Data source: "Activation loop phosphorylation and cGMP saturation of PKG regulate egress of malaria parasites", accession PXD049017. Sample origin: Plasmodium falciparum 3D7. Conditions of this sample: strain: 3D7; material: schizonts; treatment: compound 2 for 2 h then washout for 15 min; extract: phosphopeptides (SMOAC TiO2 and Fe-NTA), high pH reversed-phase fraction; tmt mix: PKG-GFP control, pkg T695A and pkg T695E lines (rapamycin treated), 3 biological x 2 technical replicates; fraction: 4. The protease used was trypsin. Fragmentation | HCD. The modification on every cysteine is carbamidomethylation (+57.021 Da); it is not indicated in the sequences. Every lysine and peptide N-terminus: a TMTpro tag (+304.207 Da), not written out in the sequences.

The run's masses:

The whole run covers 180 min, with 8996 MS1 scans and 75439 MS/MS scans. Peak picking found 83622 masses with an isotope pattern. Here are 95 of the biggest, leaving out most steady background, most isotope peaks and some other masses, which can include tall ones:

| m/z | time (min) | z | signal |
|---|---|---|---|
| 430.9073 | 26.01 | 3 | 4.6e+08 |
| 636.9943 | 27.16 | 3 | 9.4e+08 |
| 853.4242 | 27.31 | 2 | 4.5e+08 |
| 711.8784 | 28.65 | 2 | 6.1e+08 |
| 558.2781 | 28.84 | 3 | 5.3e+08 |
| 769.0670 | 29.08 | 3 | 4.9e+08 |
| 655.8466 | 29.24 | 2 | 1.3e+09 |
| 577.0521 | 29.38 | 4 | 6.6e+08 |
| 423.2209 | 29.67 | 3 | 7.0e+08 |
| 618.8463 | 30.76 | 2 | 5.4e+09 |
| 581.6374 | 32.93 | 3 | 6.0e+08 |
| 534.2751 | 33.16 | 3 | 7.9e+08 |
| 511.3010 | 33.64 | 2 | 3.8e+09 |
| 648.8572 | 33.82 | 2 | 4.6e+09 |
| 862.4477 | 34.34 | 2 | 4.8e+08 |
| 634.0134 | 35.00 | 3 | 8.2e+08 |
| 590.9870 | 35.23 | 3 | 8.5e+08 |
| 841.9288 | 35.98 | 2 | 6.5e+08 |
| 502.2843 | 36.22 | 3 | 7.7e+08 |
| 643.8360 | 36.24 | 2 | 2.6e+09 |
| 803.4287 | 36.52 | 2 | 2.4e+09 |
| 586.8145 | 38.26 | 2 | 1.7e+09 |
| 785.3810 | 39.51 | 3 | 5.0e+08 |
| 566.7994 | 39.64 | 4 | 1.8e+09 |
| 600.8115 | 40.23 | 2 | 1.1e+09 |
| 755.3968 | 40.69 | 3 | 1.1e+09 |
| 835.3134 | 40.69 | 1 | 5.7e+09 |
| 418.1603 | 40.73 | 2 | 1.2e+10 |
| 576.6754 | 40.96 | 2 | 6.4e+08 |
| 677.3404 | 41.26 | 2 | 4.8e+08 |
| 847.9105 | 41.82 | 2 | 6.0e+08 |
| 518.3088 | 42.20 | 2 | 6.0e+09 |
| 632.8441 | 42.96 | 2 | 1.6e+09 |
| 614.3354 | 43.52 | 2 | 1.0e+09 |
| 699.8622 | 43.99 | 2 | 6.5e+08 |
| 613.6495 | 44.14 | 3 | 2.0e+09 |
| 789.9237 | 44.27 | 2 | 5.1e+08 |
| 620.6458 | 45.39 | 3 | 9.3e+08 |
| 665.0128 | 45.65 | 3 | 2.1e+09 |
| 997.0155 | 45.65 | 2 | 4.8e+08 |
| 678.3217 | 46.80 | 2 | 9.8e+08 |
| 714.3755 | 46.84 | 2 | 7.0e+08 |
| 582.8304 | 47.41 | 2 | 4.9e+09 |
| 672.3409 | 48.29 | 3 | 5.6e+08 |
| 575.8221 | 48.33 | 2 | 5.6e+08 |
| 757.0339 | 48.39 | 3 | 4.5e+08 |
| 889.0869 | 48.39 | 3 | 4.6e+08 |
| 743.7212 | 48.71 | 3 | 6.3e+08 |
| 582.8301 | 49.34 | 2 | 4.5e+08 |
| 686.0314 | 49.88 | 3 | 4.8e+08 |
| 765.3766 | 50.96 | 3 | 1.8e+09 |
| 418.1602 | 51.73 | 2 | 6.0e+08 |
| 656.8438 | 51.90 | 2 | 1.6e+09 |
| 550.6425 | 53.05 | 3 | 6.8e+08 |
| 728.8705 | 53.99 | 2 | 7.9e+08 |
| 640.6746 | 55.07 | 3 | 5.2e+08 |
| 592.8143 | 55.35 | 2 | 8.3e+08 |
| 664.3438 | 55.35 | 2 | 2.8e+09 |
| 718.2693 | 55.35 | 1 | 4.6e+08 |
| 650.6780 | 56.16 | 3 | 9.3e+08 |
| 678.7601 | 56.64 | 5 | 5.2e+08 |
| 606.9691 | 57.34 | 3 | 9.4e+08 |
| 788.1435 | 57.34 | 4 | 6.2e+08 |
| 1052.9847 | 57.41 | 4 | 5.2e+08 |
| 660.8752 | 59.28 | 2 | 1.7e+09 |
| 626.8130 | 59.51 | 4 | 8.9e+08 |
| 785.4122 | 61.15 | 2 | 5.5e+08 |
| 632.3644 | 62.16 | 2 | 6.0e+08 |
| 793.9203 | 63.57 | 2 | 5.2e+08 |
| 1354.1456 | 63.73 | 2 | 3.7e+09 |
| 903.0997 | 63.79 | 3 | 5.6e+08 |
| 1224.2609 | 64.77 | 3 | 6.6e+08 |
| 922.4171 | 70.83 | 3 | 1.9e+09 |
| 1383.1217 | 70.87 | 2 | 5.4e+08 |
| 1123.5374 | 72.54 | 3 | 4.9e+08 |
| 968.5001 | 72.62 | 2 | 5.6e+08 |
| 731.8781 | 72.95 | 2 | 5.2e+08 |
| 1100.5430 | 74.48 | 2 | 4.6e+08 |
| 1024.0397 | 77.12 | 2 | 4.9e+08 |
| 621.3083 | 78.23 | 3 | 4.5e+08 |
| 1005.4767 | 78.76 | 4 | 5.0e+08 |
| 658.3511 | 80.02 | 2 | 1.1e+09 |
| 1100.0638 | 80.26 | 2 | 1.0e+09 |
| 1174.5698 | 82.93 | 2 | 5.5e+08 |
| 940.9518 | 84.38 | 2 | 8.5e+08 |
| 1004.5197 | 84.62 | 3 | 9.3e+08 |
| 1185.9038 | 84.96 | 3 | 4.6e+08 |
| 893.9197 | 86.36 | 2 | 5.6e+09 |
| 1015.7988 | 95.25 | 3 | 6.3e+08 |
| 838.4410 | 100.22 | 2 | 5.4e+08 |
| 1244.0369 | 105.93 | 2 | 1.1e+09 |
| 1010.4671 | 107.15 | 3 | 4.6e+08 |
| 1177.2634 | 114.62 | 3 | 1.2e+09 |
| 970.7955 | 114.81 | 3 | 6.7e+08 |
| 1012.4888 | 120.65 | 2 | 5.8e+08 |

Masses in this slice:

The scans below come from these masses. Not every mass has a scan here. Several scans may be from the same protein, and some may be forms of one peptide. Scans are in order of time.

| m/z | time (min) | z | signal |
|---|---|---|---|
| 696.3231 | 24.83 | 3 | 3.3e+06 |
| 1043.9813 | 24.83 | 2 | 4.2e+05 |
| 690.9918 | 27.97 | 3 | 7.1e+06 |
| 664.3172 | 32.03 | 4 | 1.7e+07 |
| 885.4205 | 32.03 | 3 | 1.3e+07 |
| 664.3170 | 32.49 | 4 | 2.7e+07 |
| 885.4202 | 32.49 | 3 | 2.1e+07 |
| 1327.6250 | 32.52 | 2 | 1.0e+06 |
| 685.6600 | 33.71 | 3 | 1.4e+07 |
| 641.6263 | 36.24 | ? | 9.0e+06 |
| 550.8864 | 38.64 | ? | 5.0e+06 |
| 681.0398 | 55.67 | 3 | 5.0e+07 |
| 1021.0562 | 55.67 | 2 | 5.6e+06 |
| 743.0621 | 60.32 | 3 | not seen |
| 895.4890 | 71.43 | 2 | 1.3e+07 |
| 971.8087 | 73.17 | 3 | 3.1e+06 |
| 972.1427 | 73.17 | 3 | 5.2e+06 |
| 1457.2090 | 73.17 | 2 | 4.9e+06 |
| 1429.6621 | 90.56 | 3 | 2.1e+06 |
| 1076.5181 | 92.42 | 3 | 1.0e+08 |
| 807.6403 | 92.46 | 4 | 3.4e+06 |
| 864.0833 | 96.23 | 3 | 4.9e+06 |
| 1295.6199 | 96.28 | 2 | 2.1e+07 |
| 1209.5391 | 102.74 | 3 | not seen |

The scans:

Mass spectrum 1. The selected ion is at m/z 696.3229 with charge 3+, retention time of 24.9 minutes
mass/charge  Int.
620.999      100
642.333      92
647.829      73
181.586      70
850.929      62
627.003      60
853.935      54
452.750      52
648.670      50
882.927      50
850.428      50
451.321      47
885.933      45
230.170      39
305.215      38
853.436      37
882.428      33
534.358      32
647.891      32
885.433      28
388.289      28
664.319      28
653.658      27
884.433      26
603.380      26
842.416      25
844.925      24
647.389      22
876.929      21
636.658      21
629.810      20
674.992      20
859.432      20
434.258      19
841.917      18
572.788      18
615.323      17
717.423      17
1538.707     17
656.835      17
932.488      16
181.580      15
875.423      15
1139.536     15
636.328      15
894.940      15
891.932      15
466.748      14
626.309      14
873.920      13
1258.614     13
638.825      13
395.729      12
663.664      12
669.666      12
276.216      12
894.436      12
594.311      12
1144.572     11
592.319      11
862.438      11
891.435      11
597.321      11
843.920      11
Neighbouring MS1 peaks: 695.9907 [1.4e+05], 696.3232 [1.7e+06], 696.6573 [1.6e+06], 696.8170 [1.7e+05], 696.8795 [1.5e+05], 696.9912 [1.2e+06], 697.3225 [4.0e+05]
Peptide: ERNNNM(ox)ENS(ph)M(ox)K
Match probability: 90%
Close rivals: none found
Assigned peaks: y1 at 451.321, b1 at 434.258, b5 at 932.488, b5 2+ at 466.748, y2-CH4SO at 534.358, b7-CH4SO at 1144.572, b8-CH4SO at 1258.614, precursor-H3PO4 3+ at 663.664, precursor-CH4SO 3+ at 674.992, whole tag at 305.215

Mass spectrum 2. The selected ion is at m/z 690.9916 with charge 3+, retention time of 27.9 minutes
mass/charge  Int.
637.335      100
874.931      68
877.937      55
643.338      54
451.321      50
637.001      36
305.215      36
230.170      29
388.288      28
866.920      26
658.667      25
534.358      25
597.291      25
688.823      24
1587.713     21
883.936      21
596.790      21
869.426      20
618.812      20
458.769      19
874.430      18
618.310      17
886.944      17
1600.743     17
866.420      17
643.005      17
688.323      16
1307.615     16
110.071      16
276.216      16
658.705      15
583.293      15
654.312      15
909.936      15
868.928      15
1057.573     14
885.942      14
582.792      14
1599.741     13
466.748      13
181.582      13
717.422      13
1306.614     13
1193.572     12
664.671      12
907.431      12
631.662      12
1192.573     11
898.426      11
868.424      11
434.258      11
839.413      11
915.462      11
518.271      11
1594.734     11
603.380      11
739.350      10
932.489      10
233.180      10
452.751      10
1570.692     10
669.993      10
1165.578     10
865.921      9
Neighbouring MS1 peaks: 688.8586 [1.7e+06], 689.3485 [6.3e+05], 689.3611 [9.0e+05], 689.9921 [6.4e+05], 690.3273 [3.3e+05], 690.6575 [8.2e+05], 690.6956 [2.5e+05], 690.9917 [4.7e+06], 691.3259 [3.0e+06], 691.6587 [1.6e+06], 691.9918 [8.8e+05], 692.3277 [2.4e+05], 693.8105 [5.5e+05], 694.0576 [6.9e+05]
Compared with scan 1, the neutral mass is about 15.99 Da lighter. The peaks in common include that scan's b1, b5, b5 2+ and y1.
Peptide: ERNNNMENS(ph)M(ox)K
Match probability: 90%
Close rivals: none found
Assigned peaks: y1 at 451.321, b1 at 434.258, b5 at 932.489, b5 2+ at 466.748, b7 at 1192.573, b7 2+ at 596.790, b8 at 1306.614, y2-CH4SO at 534.358, b5-NH3 at 915.462, b9-H3PO4 2+ at 688.323, whole tag at 305.215, b7 2+ isotope at 597.291, b9-H3PO4 2+ isotope at 688.823, b7 isotope at 1193.572, b8 isotope at 1307.615

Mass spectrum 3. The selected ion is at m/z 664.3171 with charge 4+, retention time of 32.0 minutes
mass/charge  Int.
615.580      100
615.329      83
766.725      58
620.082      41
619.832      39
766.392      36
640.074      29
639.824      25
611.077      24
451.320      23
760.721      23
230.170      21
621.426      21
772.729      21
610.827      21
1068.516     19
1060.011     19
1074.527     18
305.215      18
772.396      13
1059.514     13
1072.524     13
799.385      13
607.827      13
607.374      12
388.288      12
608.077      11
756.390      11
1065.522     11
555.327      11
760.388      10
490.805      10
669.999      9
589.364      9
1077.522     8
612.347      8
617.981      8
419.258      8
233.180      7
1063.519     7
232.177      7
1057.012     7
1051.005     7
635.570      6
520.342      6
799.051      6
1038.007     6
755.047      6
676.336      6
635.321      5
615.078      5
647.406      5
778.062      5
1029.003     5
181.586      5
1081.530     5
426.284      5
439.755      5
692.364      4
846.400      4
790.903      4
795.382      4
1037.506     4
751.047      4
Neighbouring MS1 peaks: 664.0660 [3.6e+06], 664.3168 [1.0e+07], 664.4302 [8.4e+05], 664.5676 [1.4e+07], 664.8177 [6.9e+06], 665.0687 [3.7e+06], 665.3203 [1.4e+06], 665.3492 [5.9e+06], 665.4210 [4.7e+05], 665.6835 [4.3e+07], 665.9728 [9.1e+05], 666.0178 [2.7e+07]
Peptide: NKEENCQS(ph)RDSS(ph)K
Match probability: 75%
Close rivals: NKEENCQS(ph)RDS(ph)SK (15%)
Assigned peaks (best match): y1 at 451.320, b1 at 419.258, b2 2+ at 426.284, b3 2+ at 490.805, b4 2+ at 555.327, b5 2+ at 612.347, b6 2+ at 692.364, b7 2+ at 756.390, y2-H3PO4 at 520.342, y3-H3PO4 at 607.374, y5-H3PO4 2+ at 439.755, b8-H3PO4 2+ at 790.903, precursor-H3PO4 4+ at 639.824, whole tag at 305.215, precursor-H3PO4 4+ isotope at 640.074

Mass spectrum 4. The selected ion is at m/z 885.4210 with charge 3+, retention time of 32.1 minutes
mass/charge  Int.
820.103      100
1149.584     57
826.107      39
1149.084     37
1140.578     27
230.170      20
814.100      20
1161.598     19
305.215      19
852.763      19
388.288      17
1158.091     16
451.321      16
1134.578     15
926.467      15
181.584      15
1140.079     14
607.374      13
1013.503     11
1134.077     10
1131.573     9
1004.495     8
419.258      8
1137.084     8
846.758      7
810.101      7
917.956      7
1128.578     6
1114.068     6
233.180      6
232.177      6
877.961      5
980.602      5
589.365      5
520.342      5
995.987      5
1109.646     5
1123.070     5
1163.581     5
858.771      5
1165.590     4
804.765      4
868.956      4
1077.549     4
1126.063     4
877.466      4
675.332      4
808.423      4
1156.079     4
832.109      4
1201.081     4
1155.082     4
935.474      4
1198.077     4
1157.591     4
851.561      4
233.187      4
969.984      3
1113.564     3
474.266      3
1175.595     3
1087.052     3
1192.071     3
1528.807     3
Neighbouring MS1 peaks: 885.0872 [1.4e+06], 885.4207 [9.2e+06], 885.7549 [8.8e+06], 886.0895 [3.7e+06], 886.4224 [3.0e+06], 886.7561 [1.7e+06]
Peptide: NKEENCQS(ph)RDSS(ph)K
Match probability: 85%
Close rivals: none found
Assigned peaks: y1 at 451.321, b1 at 419.258, b2 at 851.561, b3 at 980.602, b4 at 1109.646, y2-H3PO4 at 520.342, y3-H3PO4 at 607.374, b9-H3PO4 2+ at 868.956, b10-H3PO4 2+ at 926.467, b11-H3PO4 2+ at 969.984, precursor-H3PO4 3+ at 852.763, whole tag at 305.215

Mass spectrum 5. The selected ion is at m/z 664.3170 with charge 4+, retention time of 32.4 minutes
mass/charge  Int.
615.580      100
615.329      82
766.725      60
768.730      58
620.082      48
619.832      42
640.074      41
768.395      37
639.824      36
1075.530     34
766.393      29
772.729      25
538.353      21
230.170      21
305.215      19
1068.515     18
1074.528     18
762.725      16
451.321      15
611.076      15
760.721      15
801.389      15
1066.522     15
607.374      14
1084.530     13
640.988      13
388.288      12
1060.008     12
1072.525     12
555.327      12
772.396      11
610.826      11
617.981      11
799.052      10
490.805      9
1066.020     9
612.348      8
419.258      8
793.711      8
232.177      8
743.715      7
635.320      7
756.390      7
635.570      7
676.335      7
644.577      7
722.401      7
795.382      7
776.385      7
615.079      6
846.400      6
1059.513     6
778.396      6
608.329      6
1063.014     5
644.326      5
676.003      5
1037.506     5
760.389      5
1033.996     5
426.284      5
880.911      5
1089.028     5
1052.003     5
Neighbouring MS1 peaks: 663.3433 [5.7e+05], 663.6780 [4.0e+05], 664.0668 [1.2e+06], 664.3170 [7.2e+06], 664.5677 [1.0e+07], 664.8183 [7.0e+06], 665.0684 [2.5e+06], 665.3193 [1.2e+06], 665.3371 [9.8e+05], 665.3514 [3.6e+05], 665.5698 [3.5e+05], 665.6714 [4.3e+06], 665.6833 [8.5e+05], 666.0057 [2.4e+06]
Peptide: NKEENCQS(ph)RDS(ph)SK
Match probability: 85%
Close rivals: none found
Assigned peaks: y1 at 451.321, y2 at 538.353, b1 at 419.258, b2 2+ at 426.284, b3 2+ at 490.805, b4 2+ at 555.327, b5 2+ at 612.348, b7 2+ at 756.390, y3-H3PO4 at 607.374, y4-H3PO4 at 722.401, precursor-H3PO4 4+ at 639.824, whole tag at 305.215, precursor-H3PO4 4+ isotope at 640.074

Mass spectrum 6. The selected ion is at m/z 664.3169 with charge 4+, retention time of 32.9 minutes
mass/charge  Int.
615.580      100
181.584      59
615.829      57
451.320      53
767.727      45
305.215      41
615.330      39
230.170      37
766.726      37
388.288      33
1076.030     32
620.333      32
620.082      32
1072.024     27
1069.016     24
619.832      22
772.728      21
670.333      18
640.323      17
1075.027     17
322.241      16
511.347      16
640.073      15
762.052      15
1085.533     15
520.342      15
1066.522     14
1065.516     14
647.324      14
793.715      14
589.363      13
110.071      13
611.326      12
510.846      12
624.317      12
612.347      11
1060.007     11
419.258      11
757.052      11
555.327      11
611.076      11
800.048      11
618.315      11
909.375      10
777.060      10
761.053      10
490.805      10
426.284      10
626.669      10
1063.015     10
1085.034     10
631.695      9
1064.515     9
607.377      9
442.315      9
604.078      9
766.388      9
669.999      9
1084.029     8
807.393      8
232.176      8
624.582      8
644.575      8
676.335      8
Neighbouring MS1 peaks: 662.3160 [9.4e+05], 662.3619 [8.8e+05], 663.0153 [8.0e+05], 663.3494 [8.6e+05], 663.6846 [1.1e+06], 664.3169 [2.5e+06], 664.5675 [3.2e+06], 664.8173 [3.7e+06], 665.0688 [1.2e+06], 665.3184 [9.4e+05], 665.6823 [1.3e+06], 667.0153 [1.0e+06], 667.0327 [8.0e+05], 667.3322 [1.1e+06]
Same precursor as scan 5 and at about the same time. A modification may sit on another residue here, which would move the fragments between the two sites. Recurring here: that scan's b1, b2 2+, b3 2+, b4 2+, b5 2+ and y1.
Peptide: NKEENCQS(ph)RDSS(ph)K
Match probability: 75%
Close rivals: NKEENCQSRDS(ph)S(ph)K (15%)
Assigned peaks (best match): y1 at 451.320, y2 at 618.315, b1 at 419.258, b2 2+ at 426.284, b3 2+ at 490.805, b4 2+ at 555.327, b5 2+ at 612.347, y2-H3PO4 at 520.342, y3-H3PO4 at 607.377, whole tag at 305.215

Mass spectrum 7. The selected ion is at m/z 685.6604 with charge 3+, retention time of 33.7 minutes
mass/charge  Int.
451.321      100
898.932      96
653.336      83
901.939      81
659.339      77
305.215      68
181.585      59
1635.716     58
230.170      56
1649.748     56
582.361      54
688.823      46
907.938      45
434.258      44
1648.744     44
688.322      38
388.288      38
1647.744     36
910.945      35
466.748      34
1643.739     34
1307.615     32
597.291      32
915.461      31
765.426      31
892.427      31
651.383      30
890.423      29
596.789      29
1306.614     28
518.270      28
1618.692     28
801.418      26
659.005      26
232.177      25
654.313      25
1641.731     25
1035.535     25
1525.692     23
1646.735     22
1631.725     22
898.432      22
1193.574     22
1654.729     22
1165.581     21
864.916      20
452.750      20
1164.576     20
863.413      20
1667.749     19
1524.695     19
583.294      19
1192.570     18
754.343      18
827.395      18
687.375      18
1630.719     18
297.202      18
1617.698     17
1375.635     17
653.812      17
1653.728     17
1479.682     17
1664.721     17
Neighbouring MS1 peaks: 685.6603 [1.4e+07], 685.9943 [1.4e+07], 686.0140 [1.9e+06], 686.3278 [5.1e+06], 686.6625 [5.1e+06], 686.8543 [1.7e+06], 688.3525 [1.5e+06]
Compared with scan 2, the neutral mass is about 15.99 Da lighter. Recurring here: that scan's b1, b5 2+, b7, b7 2+, b8 and y1.
Peptide: ERNNNMENS(ph)MK
Match probability: 99%
Close rivals: none found
Assigned peaks: y1 at 451.321, y2 at 582.361, b1 at 434.258, b5 2+ at 466.748, b7 at 1192.570, b7 2+ at 596.789, b8 at 1306.614, b8 2+ at 653.812, y3-H3PO4 at 651.383, y4-H3PO4 at 765.426, b3-NH3 at 687.375, b4-NH3 at 801.418, b5-NH3 at 915.461, b9-H3PO4 at 1375.635, b9-H3PO4 2+ at 688.322, a7 at 1164.576, whole tag at 305.215, b7 2+ isotope at 597.291, b8 2+ isotope at 654.313, b9-H3PO4 2+ isotope at 688.823, a7 isotope at 1165.581, b7 isotope at 1193.574, b8 isotope at 1307.615

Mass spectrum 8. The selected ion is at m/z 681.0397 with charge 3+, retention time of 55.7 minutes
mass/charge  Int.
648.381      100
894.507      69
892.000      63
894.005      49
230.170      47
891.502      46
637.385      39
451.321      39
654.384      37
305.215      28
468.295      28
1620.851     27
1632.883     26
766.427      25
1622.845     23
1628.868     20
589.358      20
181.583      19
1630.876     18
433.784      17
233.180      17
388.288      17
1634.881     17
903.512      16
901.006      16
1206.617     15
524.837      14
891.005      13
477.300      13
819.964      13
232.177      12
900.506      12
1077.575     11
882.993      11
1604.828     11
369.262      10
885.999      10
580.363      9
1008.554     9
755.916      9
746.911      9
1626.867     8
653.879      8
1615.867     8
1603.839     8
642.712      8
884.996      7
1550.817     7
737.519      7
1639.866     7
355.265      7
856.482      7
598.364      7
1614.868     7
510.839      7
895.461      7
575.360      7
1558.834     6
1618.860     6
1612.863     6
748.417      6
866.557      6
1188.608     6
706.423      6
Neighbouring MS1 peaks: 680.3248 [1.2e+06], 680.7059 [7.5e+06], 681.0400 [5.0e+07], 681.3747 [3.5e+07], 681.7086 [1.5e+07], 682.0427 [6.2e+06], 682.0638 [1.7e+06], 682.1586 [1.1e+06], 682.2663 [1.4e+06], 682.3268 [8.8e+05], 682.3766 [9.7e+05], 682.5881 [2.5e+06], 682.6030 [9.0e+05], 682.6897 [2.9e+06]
Peptide: KES(ph)LEEGEK
Match probability: 99%
Close rivals: none found
Assigned peaks: y1 at 451.321, y2 at 580.363, y3 at 637.385, y4 at 766.427, y6 at 1008.554, b1 at 737.519, b1 2+ at 369.262, b2 at 866.557, b2 2+ at 433.784, y4-H2O at 748.417, y7-H3PO4 at 1077.575, y8-H3PO4 at 1206.617, b3-H3PO4 2+ at 468.295, b4-H3PO4 2+ at 524.837, b5-H3PO4 2+ at 589.358, b6-H3PO4 2+ at 653.879, b8-H3PO4 2+ at 746.911, precursor-H3PO4 3+ at 648.381, whole tag at 305.215

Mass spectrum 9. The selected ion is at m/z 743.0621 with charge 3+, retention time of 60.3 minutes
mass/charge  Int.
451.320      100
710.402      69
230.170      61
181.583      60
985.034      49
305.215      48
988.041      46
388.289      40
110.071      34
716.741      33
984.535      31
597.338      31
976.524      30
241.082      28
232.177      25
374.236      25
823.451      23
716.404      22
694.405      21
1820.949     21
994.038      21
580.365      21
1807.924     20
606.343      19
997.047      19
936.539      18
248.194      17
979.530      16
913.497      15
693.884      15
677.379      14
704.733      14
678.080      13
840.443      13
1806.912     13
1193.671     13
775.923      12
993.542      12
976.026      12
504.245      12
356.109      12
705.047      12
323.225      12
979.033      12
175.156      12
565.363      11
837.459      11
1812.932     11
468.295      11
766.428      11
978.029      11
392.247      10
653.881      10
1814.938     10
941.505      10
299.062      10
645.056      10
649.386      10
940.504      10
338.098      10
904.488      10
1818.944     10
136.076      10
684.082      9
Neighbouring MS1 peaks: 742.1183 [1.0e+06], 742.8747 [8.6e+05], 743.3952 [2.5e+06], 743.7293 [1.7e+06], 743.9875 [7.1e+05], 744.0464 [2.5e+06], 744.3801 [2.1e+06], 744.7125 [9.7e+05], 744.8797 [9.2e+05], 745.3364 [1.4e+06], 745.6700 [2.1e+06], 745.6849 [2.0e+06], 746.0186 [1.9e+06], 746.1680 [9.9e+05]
Peptide: S(ph)KEEEIENEK
Match probability: 98%
Close rivals: none found
Assigned peaks: y1 at 451.320, y2 at 580.365, y3 at 694.405, y4 at 823.451, y5 at 936.539, y3-NH3 at 677.379, b3-H3PO4 2+ at 468.295, b5-H3PO4 at 1193.671, b5-H3PO4 2+ at 597.338, b6-H3PO4 2+ at 653.881, precursor-H3PO4 3+ at 710.402, whole tag at 305.215

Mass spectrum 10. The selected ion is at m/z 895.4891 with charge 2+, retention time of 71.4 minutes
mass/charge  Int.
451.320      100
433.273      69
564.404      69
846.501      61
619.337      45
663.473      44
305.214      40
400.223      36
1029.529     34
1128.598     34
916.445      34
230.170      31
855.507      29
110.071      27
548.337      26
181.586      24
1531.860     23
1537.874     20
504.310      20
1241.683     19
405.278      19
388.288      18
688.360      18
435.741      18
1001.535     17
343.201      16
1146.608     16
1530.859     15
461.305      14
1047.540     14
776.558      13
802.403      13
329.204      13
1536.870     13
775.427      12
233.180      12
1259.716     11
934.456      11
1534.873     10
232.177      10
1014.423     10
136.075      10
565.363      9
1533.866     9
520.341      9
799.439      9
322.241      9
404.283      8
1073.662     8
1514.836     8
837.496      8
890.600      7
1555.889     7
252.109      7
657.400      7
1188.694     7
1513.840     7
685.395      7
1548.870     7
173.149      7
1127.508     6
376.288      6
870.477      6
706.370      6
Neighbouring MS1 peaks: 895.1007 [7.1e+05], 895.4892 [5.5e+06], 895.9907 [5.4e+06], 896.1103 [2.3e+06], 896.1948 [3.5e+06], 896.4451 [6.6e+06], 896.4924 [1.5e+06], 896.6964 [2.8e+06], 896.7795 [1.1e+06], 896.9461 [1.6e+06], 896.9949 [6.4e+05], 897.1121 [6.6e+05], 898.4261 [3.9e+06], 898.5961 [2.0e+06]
Peptide: QADS(ph)NNIVIK
Match probability: 99%
Close rivals: none found
Assigned peaks: y1 at 451.320, y2 at 564.404, y3 at 663.473, y4 at 776.558, y5 at 890.600, b1 at 433.273, b2 at 504.310, b3 at 619.337, b6 at 1014.423, b7 at 1127.508, y7-H3PO4 at 1073.662, y8-H3PO4 at 1188.694, b4-H3PO4 at 688.360, b5-H3PO4 at 802.403, b6-H3PO4 at 916.445, b7-H3PO4 at 1029.529, b8-H3PO4 at 1128.598, b9-H3PO4 at 1241.683, a1 at 405.278, precursor-H3PO4 2+ at 846.501, whole tag at 305.214

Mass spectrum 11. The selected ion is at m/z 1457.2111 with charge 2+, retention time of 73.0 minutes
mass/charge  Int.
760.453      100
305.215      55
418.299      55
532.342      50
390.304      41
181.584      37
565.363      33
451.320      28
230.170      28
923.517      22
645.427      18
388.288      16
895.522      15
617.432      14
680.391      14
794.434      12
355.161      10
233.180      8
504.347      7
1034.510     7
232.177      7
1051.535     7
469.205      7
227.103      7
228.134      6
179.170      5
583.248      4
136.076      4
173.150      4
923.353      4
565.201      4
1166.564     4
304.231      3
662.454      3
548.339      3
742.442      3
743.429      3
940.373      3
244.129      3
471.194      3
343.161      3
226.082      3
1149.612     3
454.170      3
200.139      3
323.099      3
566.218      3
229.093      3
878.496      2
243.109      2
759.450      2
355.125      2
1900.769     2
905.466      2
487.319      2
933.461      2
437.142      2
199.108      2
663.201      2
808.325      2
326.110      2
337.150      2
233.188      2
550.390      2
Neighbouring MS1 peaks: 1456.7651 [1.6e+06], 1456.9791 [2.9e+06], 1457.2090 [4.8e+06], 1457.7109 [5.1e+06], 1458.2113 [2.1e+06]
Peptide: INLDYPEQNNNQDQENDNK
Match probability: 99%
Close rivals: none found
Assigned peaks: y1 at 451.320, y2 at 565.363, y3 at 680.391, y4 at 794.434, y6 at 1051.535, y7 at 1166.564, b1 at 418.299, b2 at 532.342, b3 at 645.427, b4 at 760.453, b5 at 923.517, b7 at 1149.612, y2-NH3 at 548.339, y5-H2O at 905.466, y6-NH3 at 1034.510, b4-H2O at 742.442, b4-NH3 at 743.429, a1 at 390.304, a2 at 504.347, a3 at 617.432, a5 at 895.522, internal PE-CO at 199.108, internal NL-CO at 200.139, internal PE at 227.103, internal NL at 228.134, internal NN at 229.093, internal QN at 243.109, internal PEQ-H2O at 337.150, internal NLD at 343.161, internal PEQ at 355.161, internal PEQN at 469.205, internal QNNN at 471.194, internal PEQNN at 583.248, immonium Y at 136.076, whole tag at 305.215

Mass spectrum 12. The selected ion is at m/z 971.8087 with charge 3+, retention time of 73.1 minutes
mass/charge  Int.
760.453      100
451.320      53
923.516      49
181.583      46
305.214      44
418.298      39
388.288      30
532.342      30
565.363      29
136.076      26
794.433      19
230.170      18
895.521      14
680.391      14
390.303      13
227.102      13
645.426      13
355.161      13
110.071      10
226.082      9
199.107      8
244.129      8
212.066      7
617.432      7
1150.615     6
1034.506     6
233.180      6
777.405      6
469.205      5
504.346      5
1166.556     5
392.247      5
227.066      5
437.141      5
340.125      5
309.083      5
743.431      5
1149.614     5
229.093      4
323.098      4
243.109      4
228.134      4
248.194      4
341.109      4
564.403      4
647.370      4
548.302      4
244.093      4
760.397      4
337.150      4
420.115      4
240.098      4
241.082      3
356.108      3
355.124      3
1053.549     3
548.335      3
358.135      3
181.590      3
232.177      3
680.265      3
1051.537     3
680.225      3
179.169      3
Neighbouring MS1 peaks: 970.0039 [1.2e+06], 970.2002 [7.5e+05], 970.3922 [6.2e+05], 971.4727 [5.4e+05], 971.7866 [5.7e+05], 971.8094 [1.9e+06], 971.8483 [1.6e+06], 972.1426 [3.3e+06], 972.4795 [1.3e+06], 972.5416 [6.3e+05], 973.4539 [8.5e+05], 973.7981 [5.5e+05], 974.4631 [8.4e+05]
The same neutral mass as scan 11, in a different charge state and at about the same time. The peaks in common include that scan's b5, b7, y1, y2, y3, y4, y6 and y7.
Peptide: INLDYPEQNNNQDQENDNK
Match probability: 99%
Close rivals: none found
Assigned peaks: y1 at 451.320, y2 at 565.363, y3 at 680.391, y4 at 794.433, y6 at 1051.537, y7 at 1166.556, b1 at 418.298, b2 at 532.342, b3 at 645.426, b4 at 760.453, b5 at 923.516, b7 at 1149.614, y2-NH3 at 548.335, y4-NH3 at 777.405, y6-NH3 at 1034.506, b4-NH3 at 743.431, a1 at 390.303, a2 at 504.346, a3 at 617.432, a5 at 895.521, internal PE-CO at 199.107, internal PE at 227.102, internal NL at 228.134, internal NN at 229.093, internal QN at 243.109, internal QD at 244.093, internal PEQ-H2O at 337.150, internal PEQ at 355.161, internal NQD at 358.135, internal PEQN at 469.205, immonium Y at 136.076, whole tag at 305.214, b7 isotope at 1150.615

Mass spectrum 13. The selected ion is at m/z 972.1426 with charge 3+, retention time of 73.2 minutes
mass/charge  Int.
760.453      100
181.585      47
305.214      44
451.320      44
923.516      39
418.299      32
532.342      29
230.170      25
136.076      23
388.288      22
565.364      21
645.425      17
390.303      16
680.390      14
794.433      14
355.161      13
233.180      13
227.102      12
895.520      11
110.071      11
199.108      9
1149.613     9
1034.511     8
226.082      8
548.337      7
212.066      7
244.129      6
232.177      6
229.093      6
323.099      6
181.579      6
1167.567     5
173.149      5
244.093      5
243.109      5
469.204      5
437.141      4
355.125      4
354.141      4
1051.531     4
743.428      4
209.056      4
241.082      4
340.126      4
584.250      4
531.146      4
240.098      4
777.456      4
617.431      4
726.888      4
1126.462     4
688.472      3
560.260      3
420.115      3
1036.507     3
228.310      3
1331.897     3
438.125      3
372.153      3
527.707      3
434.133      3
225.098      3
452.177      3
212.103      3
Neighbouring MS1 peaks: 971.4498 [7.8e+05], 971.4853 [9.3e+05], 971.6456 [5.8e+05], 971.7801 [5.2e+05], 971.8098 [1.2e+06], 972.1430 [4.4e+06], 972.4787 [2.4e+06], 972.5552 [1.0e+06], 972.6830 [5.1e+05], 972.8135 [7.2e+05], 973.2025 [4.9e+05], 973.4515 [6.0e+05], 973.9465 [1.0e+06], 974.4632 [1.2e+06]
Peptide: INLDYPEQNNNQDQENDNK as its M+1 isotope
Match probability: 90%
Close rivals: none found
Assigned peaks: y1 at 451.320, y2 at 565.364, y3 at 680.390, y4 at 794.433, y6 at 1051.531, b1 at 418.299, b2 at 532.342, b3 at 645.425, b4 at 760.453, b5 at 923.516, b7 at 1149.613, y2-NH3 at 548.337, y6-NH3 at 1034.511, b4-NH3 at 743.428, a1 at 390.303, a3 at 617.431, a5 at 895.520, internal PE-CO at 199.108, internal PE at 227.102, internal NN at 229.093, internal QN at 243.109, internal QD at 244.093, internal EQN-H2O at 354.141, internal PEQ at 355.161, internal EQN at 372.153, internal PEQN at 469.204, immonium Y at 136.076, whole tag at 305.214

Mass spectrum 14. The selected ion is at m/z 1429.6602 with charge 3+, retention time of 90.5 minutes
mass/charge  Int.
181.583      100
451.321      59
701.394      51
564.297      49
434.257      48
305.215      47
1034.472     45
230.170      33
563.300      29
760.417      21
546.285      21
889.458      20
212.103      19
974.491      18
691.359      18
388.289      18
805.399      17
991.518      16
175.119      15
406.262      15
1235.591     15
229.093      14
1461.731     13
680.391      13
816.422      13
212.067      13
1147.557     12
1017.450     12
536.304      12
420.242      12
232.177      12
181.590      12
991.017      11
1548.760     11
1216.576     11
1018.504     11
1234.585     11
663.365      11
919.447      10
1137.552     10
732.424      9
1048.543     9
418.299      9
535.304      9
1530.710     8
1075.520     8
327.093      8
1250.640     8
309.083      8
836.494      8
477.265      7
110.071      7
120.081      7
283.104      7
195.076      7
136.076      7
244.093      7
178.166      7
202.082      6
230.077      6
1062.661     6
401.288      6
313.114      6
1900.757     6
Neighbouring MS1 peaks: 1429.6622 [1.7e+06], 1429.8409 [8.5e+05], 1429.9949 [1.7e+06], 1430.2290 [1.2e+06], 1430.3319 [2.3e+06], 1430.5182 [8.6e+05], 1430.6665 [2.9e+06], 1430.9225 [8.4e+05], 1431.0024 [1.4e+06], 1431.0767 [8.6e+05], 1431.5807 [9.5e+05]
Peptide: EEQNNDLSVFS(ph)SNEESNPNNNNSNYILRNDK
Match probability: 25%
Close rivals: EEQNNDLSVFSS(ph)NEESNPNNNNSNYILRNDK (20%); EEQNNDLSVFSSNEES(ph)NPNNNNSNYILRNDK (20%); EEQNNDLSVFSSNEESNPNNNNS(ph)NYILRNDK (15%)
Assigned peaks (best match): y1 at 451.321, y3 at 680.391, y4 at 836.494, y6 at 1062.661, b1 at 434.257, b2 at 563.300, b3 at 691.359, b4 at 805.399, b5 at 919.447, b6 at 1034.472, b7 at 1147.557, b8 at 1234.585, b6-NH3 at 1017.450, b8-H2O at 1216.576, a1 at 406.262, a2 at 535.304, a3 at 663.365, immonium F at 120.081, immonium Y at 136.076, whole tag at 305.215, b8 isotope at 1235.591

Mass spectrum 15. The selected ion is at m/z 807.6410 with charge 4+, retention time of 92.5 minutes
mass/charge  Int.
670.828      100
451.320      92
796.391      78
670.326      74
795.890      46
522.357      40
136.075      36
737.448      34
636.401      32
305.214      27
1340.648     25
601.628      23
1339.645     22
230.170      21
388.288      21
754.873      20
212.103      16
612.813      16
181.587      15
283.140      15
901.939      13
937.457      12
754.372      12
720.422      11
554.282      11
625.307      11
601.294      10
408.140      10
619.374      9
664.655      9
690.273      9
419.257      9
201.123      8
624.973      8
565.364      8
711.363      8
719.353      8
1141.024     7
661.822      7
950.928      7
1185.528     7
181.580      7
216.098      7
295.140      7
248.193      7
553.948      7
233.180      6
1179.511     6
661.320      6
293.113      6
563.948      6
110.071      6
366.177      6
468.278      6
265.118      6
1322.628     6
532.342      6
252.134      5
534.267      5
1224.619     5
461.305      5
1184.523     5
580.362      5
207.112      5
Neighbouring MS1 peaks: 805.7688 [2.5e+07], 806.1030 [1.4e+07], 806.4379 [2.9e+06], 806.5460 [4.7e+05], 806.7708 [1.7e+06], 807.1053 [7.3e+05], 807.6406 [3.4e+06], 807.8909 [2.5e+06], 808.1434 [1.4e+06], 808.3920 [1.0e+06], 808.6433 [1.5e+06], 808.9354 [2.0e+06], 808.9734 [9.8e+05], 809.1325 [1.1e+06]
Peptide: YQDRLEDDPAT(ph)PNAYEDITNAK
Match probability: 90%
Close rivals: none found
Assigned peaks: y1 at 451.320, y2 at 522.357, y3 at 636.401, y4 at 737.448, b1 at 468.278, b3 at 711.363, b7 at 1224.619, b7 2+ at 612.813, b8 at 1339.645, b8 2+ at 670.326, b10 2+ at 754.372, y3-NH3 at 619.374, y4-NH3 at 720.422, b8-NH3 at 1322.628, b8-H2O 2+ at 661.320, b11-H3PO4 2+ at 795.890, internal PN at 212.103, internal TN at 216.098, internal YE-CO at 265.118, internal PNA at 283.140, internal YE at 293.113, internal YED at 408.140, internal PNAYED at 690.273, immonium Y at 136.075, whole tag at 305.214, b8-H2O 2+ isotope at 661.822, b8 2+ isotope at 670.828, b10 2+ isotope at 754.873, b11-H3PO4 2+ isotope at 796.391, b8 isotope at 1340.648

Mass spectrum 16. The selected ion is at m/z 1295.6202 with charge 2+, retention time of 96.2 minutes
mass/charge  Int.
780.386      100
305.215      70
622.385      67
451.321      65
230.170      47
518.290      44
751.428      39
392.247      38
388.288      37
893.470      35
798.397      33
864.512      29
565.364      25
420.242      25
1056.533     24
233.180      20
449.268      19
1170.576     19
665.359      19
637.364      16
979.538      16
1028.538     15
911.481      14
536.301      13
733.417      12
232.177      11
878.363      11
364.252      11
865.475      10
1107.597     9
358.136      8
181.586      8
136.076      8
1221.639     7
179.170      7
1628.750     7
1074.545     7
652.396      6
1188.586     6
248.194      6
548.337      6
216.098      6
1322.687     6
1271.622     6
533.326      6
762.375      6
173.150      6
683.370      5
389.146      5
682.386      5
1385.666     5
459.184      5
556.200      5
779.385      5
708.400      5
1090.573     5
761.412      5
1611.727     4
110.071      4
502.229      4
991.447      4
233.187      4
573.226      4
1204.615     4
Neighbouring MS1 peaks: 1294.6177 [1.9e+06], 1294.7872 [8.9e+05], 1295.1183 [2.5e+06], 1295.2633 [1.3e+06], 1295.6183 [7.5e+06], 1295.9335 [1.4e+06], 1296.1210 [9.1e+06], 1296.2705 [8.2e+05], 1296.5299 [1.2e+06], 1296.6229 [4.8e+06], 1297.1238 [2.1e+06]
Peptide: SGS(ph)FDLYNTNQDIEGNK
Match probability: 65%
Close rivals: SGSFDLYNT(ph)NQDIEGNK (35%)
Assigned peaks (best match): y1 at 451.321, y2 at 565.364, y3 at 622.385, y4 at 751.428, y5 at 864.512, y6 at 979.538, y7 at 1107.597, y8 at 1221.639, y9 at 1322.687, b1 at 392.247, b2 at 449.268, b5 at 878.363, b6 at 991.447, y2-NH3 at 548.337, y4-H2O at 733.417, y7-NH3 at 1090.573, y8-NH3 at 1204.615, b3-H3PO4 at 518.290, b4-H3PO4 at 665.359, b5-H3PO4 at 780.386, b6-H3PO4 at 893.470, b7-H3PO4 at 1056.533, b8-H3PO4 at 1170.576, b9-H3PO4 at 1271.622, b10-H3PO4 at 1385.666, b12-H3PO4 at 1628.750, a1 at 364.252, internal NT at 216.098, internal NQD at 358.136, internal TNQD at 459.184, immonium Y at 136.076, whole tag at 305.215

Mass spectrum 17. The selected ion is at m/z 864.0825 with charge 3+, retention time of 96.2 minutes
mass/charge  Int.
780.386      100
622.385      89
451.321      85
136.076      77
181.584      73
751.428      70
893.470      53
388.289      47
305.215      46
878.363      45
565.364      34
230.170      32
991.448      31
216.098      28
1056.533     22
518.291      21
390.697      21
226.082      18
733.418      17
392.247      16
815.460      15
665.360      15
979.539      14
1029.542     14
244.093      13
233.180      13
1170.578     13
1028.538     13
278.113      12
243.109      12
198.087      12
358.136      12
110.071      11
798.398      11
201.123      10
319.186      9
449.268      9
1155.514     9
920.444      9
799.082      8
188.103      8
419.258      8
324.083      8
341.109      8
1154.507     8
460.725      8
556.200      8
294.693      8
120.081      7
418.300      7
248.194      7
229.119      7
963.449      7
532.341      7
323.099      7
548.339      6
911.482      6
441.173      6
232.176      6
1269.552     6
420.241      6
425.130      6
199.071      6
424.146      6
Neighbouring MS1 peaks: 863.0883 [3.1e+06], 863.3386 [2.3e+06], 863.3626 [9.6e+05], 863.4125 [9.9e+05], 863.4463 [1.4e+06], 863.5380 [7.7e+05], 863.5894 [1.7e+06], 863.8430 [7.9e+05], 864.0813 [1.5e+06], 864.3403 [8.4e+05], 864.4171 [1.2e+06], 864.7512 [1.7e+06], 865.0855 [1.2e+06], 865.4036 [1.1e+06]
Peptide: SGS(ph)FDLYNTNQDIEGNK
Match probability: 99%
Close rivals: none found
Assigned peaks: y1 at 451.321, y2 at 565.364, y3 at 622.385, y4 at 751.428, y6 at 979.539, b1 at 392.247, b2 at 449.268, b5 at 878.363, b6 at 991.448, b7 at 1154.507, y2-NH3 at 548.339, y4-H2O at 733.418, b3-H3PO4 at 518.291, b4-H3PO4 at 665.360, b5-H3PO4 at 780.386, b6-H3PO4 at 893.470, b7-H3PO4 at 1056.533, b8-H3PO4 at 1170.578, a6 at 963.449, internal NT-CO at 188.103, internal NT-H2O at 198.087, internal DL-CO at 201.123, internal NT at 216.098, internal DL at 229.119, internal NQ at 243.109, internal QD at 244.093, internal YN at 278.113, internal NQD at 358.136, immonium F at 120.081, immonium Y at 136.076, whole tag at 305.215, b7 isotope at 1155.514

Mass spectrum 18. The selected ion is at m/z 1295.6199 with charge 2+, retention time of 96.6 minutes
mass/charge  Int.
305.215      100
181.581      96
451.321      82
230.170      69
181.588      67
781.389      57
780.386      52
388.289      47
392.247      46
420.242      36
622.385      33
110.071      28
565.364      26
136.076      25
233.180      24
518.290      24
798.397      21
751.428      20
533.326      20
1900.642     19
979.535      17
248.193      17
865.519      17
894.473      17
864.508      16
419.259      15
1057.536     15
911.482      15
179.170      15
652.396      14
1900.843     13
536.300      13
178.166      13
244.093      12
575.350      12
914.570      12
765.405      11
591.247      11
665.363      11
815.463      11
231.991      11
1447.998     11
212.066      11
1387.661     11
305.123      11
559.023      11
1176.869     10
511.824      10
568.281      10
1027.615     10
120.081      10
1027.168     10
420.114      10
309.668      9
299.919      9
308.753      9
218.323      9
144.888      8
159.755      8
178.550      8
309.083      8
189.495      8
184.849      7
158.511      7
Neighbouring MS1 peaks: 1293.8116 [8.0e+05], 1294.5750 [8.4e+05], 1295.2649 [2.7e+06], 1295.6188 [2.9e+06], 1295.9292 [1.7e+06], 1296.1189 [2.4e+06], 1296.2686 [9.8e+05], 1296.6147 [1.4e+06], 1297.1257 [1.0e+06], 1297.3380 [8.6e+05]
The same neutral mass as scan 17, at another charge and at about the same time. A modification may sit on another residue here, which would move the fragments between the two sites. The peaks in common include scan 17's b1, y1, y2, y3, y4 and y6.
Peptide: SGSFDLYNT(ph)NQDIEGNK
Match probability: 65%
Close rivals: SGSFDLY(ph)NTNQDIEGNK (30%)
Assigned peaks (best match): y1 at 451.321, y2 at 565.364, y3 at 622.385, y4 at 751.428, y5 at 864.508, y6 at 979.535, b1 at 392.247, b3 at 536.300, b5 at 798.397, b6 at 911.482, b3-H2O at 518.290, b4-H2O at 665.363, b5-H2O at 780.386, immonium F at 120.081, immonium Y at 136.076, whole tag at 305.215, y5 isotope at 865.519

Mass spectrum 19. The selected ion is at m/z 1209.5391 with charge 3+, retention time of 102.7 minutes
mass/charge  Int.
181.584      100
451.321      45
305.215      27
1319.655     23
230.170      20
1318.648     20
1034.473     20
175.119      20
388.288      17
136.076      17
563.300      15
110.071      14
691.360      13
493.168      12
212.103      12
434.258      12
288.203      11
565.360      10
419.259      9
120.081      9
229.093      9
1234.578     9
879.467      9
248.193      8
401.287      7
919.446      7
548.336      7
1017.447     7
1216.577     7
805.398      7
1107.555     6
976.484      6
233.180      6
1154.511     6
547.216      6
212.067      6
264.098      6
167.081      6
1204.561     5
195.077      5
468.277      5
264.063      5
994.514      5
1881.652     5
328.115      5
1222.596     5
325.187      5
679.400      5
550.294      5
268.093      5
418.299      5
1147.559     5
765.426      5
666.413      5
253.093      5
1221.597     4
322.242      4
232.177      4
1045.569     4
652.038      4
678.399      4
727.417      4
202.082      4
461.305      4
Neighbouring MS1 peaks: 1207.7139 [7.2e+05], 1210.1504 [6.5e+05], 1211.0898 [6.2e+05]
Peptide: EEQNNDLSVFSSNEES(ph)NPNNNNSNYILR as its M+1 isotope
Match probability: 30%
Close rivals: EEQNNDLSVFS(ph)SNEESNPNNNNSNYILR as its M+1 isotope (25%); EEQNNDLSVFSS(ph)NEESNPNNNNSNYILR as its M+1 isotope (25%); EEQNNDLS(ph)VFSSNEESNPNNNNSNYILR as its M+1 isotope (10%)
Assigned peaks (best match): y1 at 175.119, y2 at 288.203, y3 at 401.287, y5 at 678.399, y6 at 765.426, y7 at 879.467, y9 at 1107.555, y10 at 1221.597, y11 at 1318.648, b1 at 434.258, b2 at 563.300, b3 at 691.360, b4 at 805.398, b5 at 919.446, b6 at 1034.473, b7 at 1147.559, b8 at 1234.578, y8-NH3 at 976.484, y10-NH3 at 1204.561, b6-NH3 at 1017.447, b8-H2O at 1216.577, immonium F at 120.081, immonium Y at 136.076, whole tag at 305.215, y5 isotope at 679.400, y10 isotope at 1222.596, y11 isotope at 1319.655

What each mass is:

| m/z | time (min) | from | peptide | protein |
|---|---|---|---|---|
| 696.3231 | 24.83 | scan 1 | ERNNNM(ox)ENS(ph)M(ox)K | RNA-binding protein, putative (Q8I2N3) |
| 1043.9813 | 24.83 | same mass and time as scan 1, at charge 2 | ERNNNM(ox)ENS(ph)M(ox)K | RNA-binding protein, putative (Q8I2N3) |
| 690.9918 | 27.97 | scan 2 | ERNNNMENS(ph)M(ox)K | RNA-binding protein, putative (Q8I2N3) |
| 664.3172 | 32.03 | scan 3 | NKEENCQS(ph)RDSS(ph)K (site uncertain) | RNA-binding protein, putative (Q8I2N3) |
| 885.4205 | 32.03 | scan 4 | NKEENCQS(ph)RDSS(ph)K | RNA-binding protein, putative (Q8I2N3) |
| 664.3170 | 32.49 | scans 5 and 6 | NKEENCQS(ph)RDS(ph)SK | RNA-binding protein, putative (Q8I2N3) |
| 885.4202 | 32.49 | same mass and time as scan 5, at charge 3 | NKEENCQS(ph)RDS(ph)SK | RNA-binding protein, putative (Q8I2N3) |
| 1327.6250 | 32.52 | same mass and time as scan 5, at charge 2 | NKEENCQS(ph)RDS(ph)SK | RNA-binding protein, putative (Q8I2N3) |
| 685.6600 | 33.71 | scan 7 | ERNNNMENS(ph)MK | RNA-binding protein, putative (Q8I2N3) |
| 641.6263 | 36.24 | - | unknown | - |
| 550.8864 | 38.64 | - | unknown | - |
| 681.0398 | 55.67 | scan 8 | KES(ph)LEEGEK | APN1 |
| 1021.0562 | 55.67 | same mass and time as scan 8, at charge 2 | KES(ph)LEEGEK | APN1 |
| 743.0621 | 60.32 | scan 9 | S(ph)KEEEIENEK | APN1 |
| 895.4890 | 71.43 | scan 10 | QADS(ph)NNIVIK | RNA-binding protein, putative (Q8I2N3) |
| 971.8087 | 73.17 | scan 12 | INLDYPEQNNNQDQENDNK | RNA-binding protein, putative (Q8I2N3) |
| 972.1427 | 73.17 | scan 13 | INLDYPEQNNNQDQENDNK as its M+1 isotope | RNA-binding protein, putative (Q8I2N3) |
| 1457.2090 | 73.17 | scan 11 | INLDYPEQNNNQDQENDNK | RNA-binding protein, putative (Q8I2N3) |
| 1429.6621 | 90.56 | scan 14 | EEQNNDLSVFS(ph)SNEESNPNNNNSNYILRNDK (only a guess) | RNA-binding protein, putative (Q8I2N3), if the peptide is right |
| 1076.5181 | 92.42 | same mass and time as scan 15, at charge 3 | YQDRLEDDPAT(ph)PNAYEDITNAK | RNA-binding protein, putative (Q8I2N3) |
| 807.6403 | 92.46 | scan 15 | YQDRLEDDPAT(ph)PNAYEDITNAK | RNA-binding protein, putative (Q8I2N3) |
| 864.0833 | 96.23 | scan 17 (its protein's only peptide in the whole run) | SGS(ph)FDLYNTNQDIEGNK | 3'-5' exonuclease domain-containing protein (Q8IBH8) (rests on one peptide) |
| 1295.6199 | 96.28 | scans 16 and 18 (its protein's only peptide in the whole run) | SGSFDLYNT(ph)NQDIEGNK (site uncertain) | 3'-5' exonuclease domain-containing protein (Q8IBH8) (rests on one peptide) |
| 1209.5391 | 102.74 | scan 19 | EEQNNDLSVFSSNEES(ph)NPNNNNSNYILR as its M+1 isotope (site uncertain) | RNA-binding protein, putative (Q8I2N3) |

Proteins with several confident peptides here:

- Scans 1, 2, 3, 4, 5, 6, 7, 10, 11, 12, 13, 15 and 19: 6 peptides of RNA-binding protein, putative (PF3D7_0927600, Q8I2N3). These scans cover residues 202-220, 234-261, 295-307, 368-378, 441-450 and 555-576 of its 595 residues. Scan 14 may belong here too.
- Scans 8 and 9: 2 peptides of Apurinic-apyrimidinic endonuclease 1 (APN1, Q8IE02). These scans cover residues 162-170 and 201-210 of its 597 residues.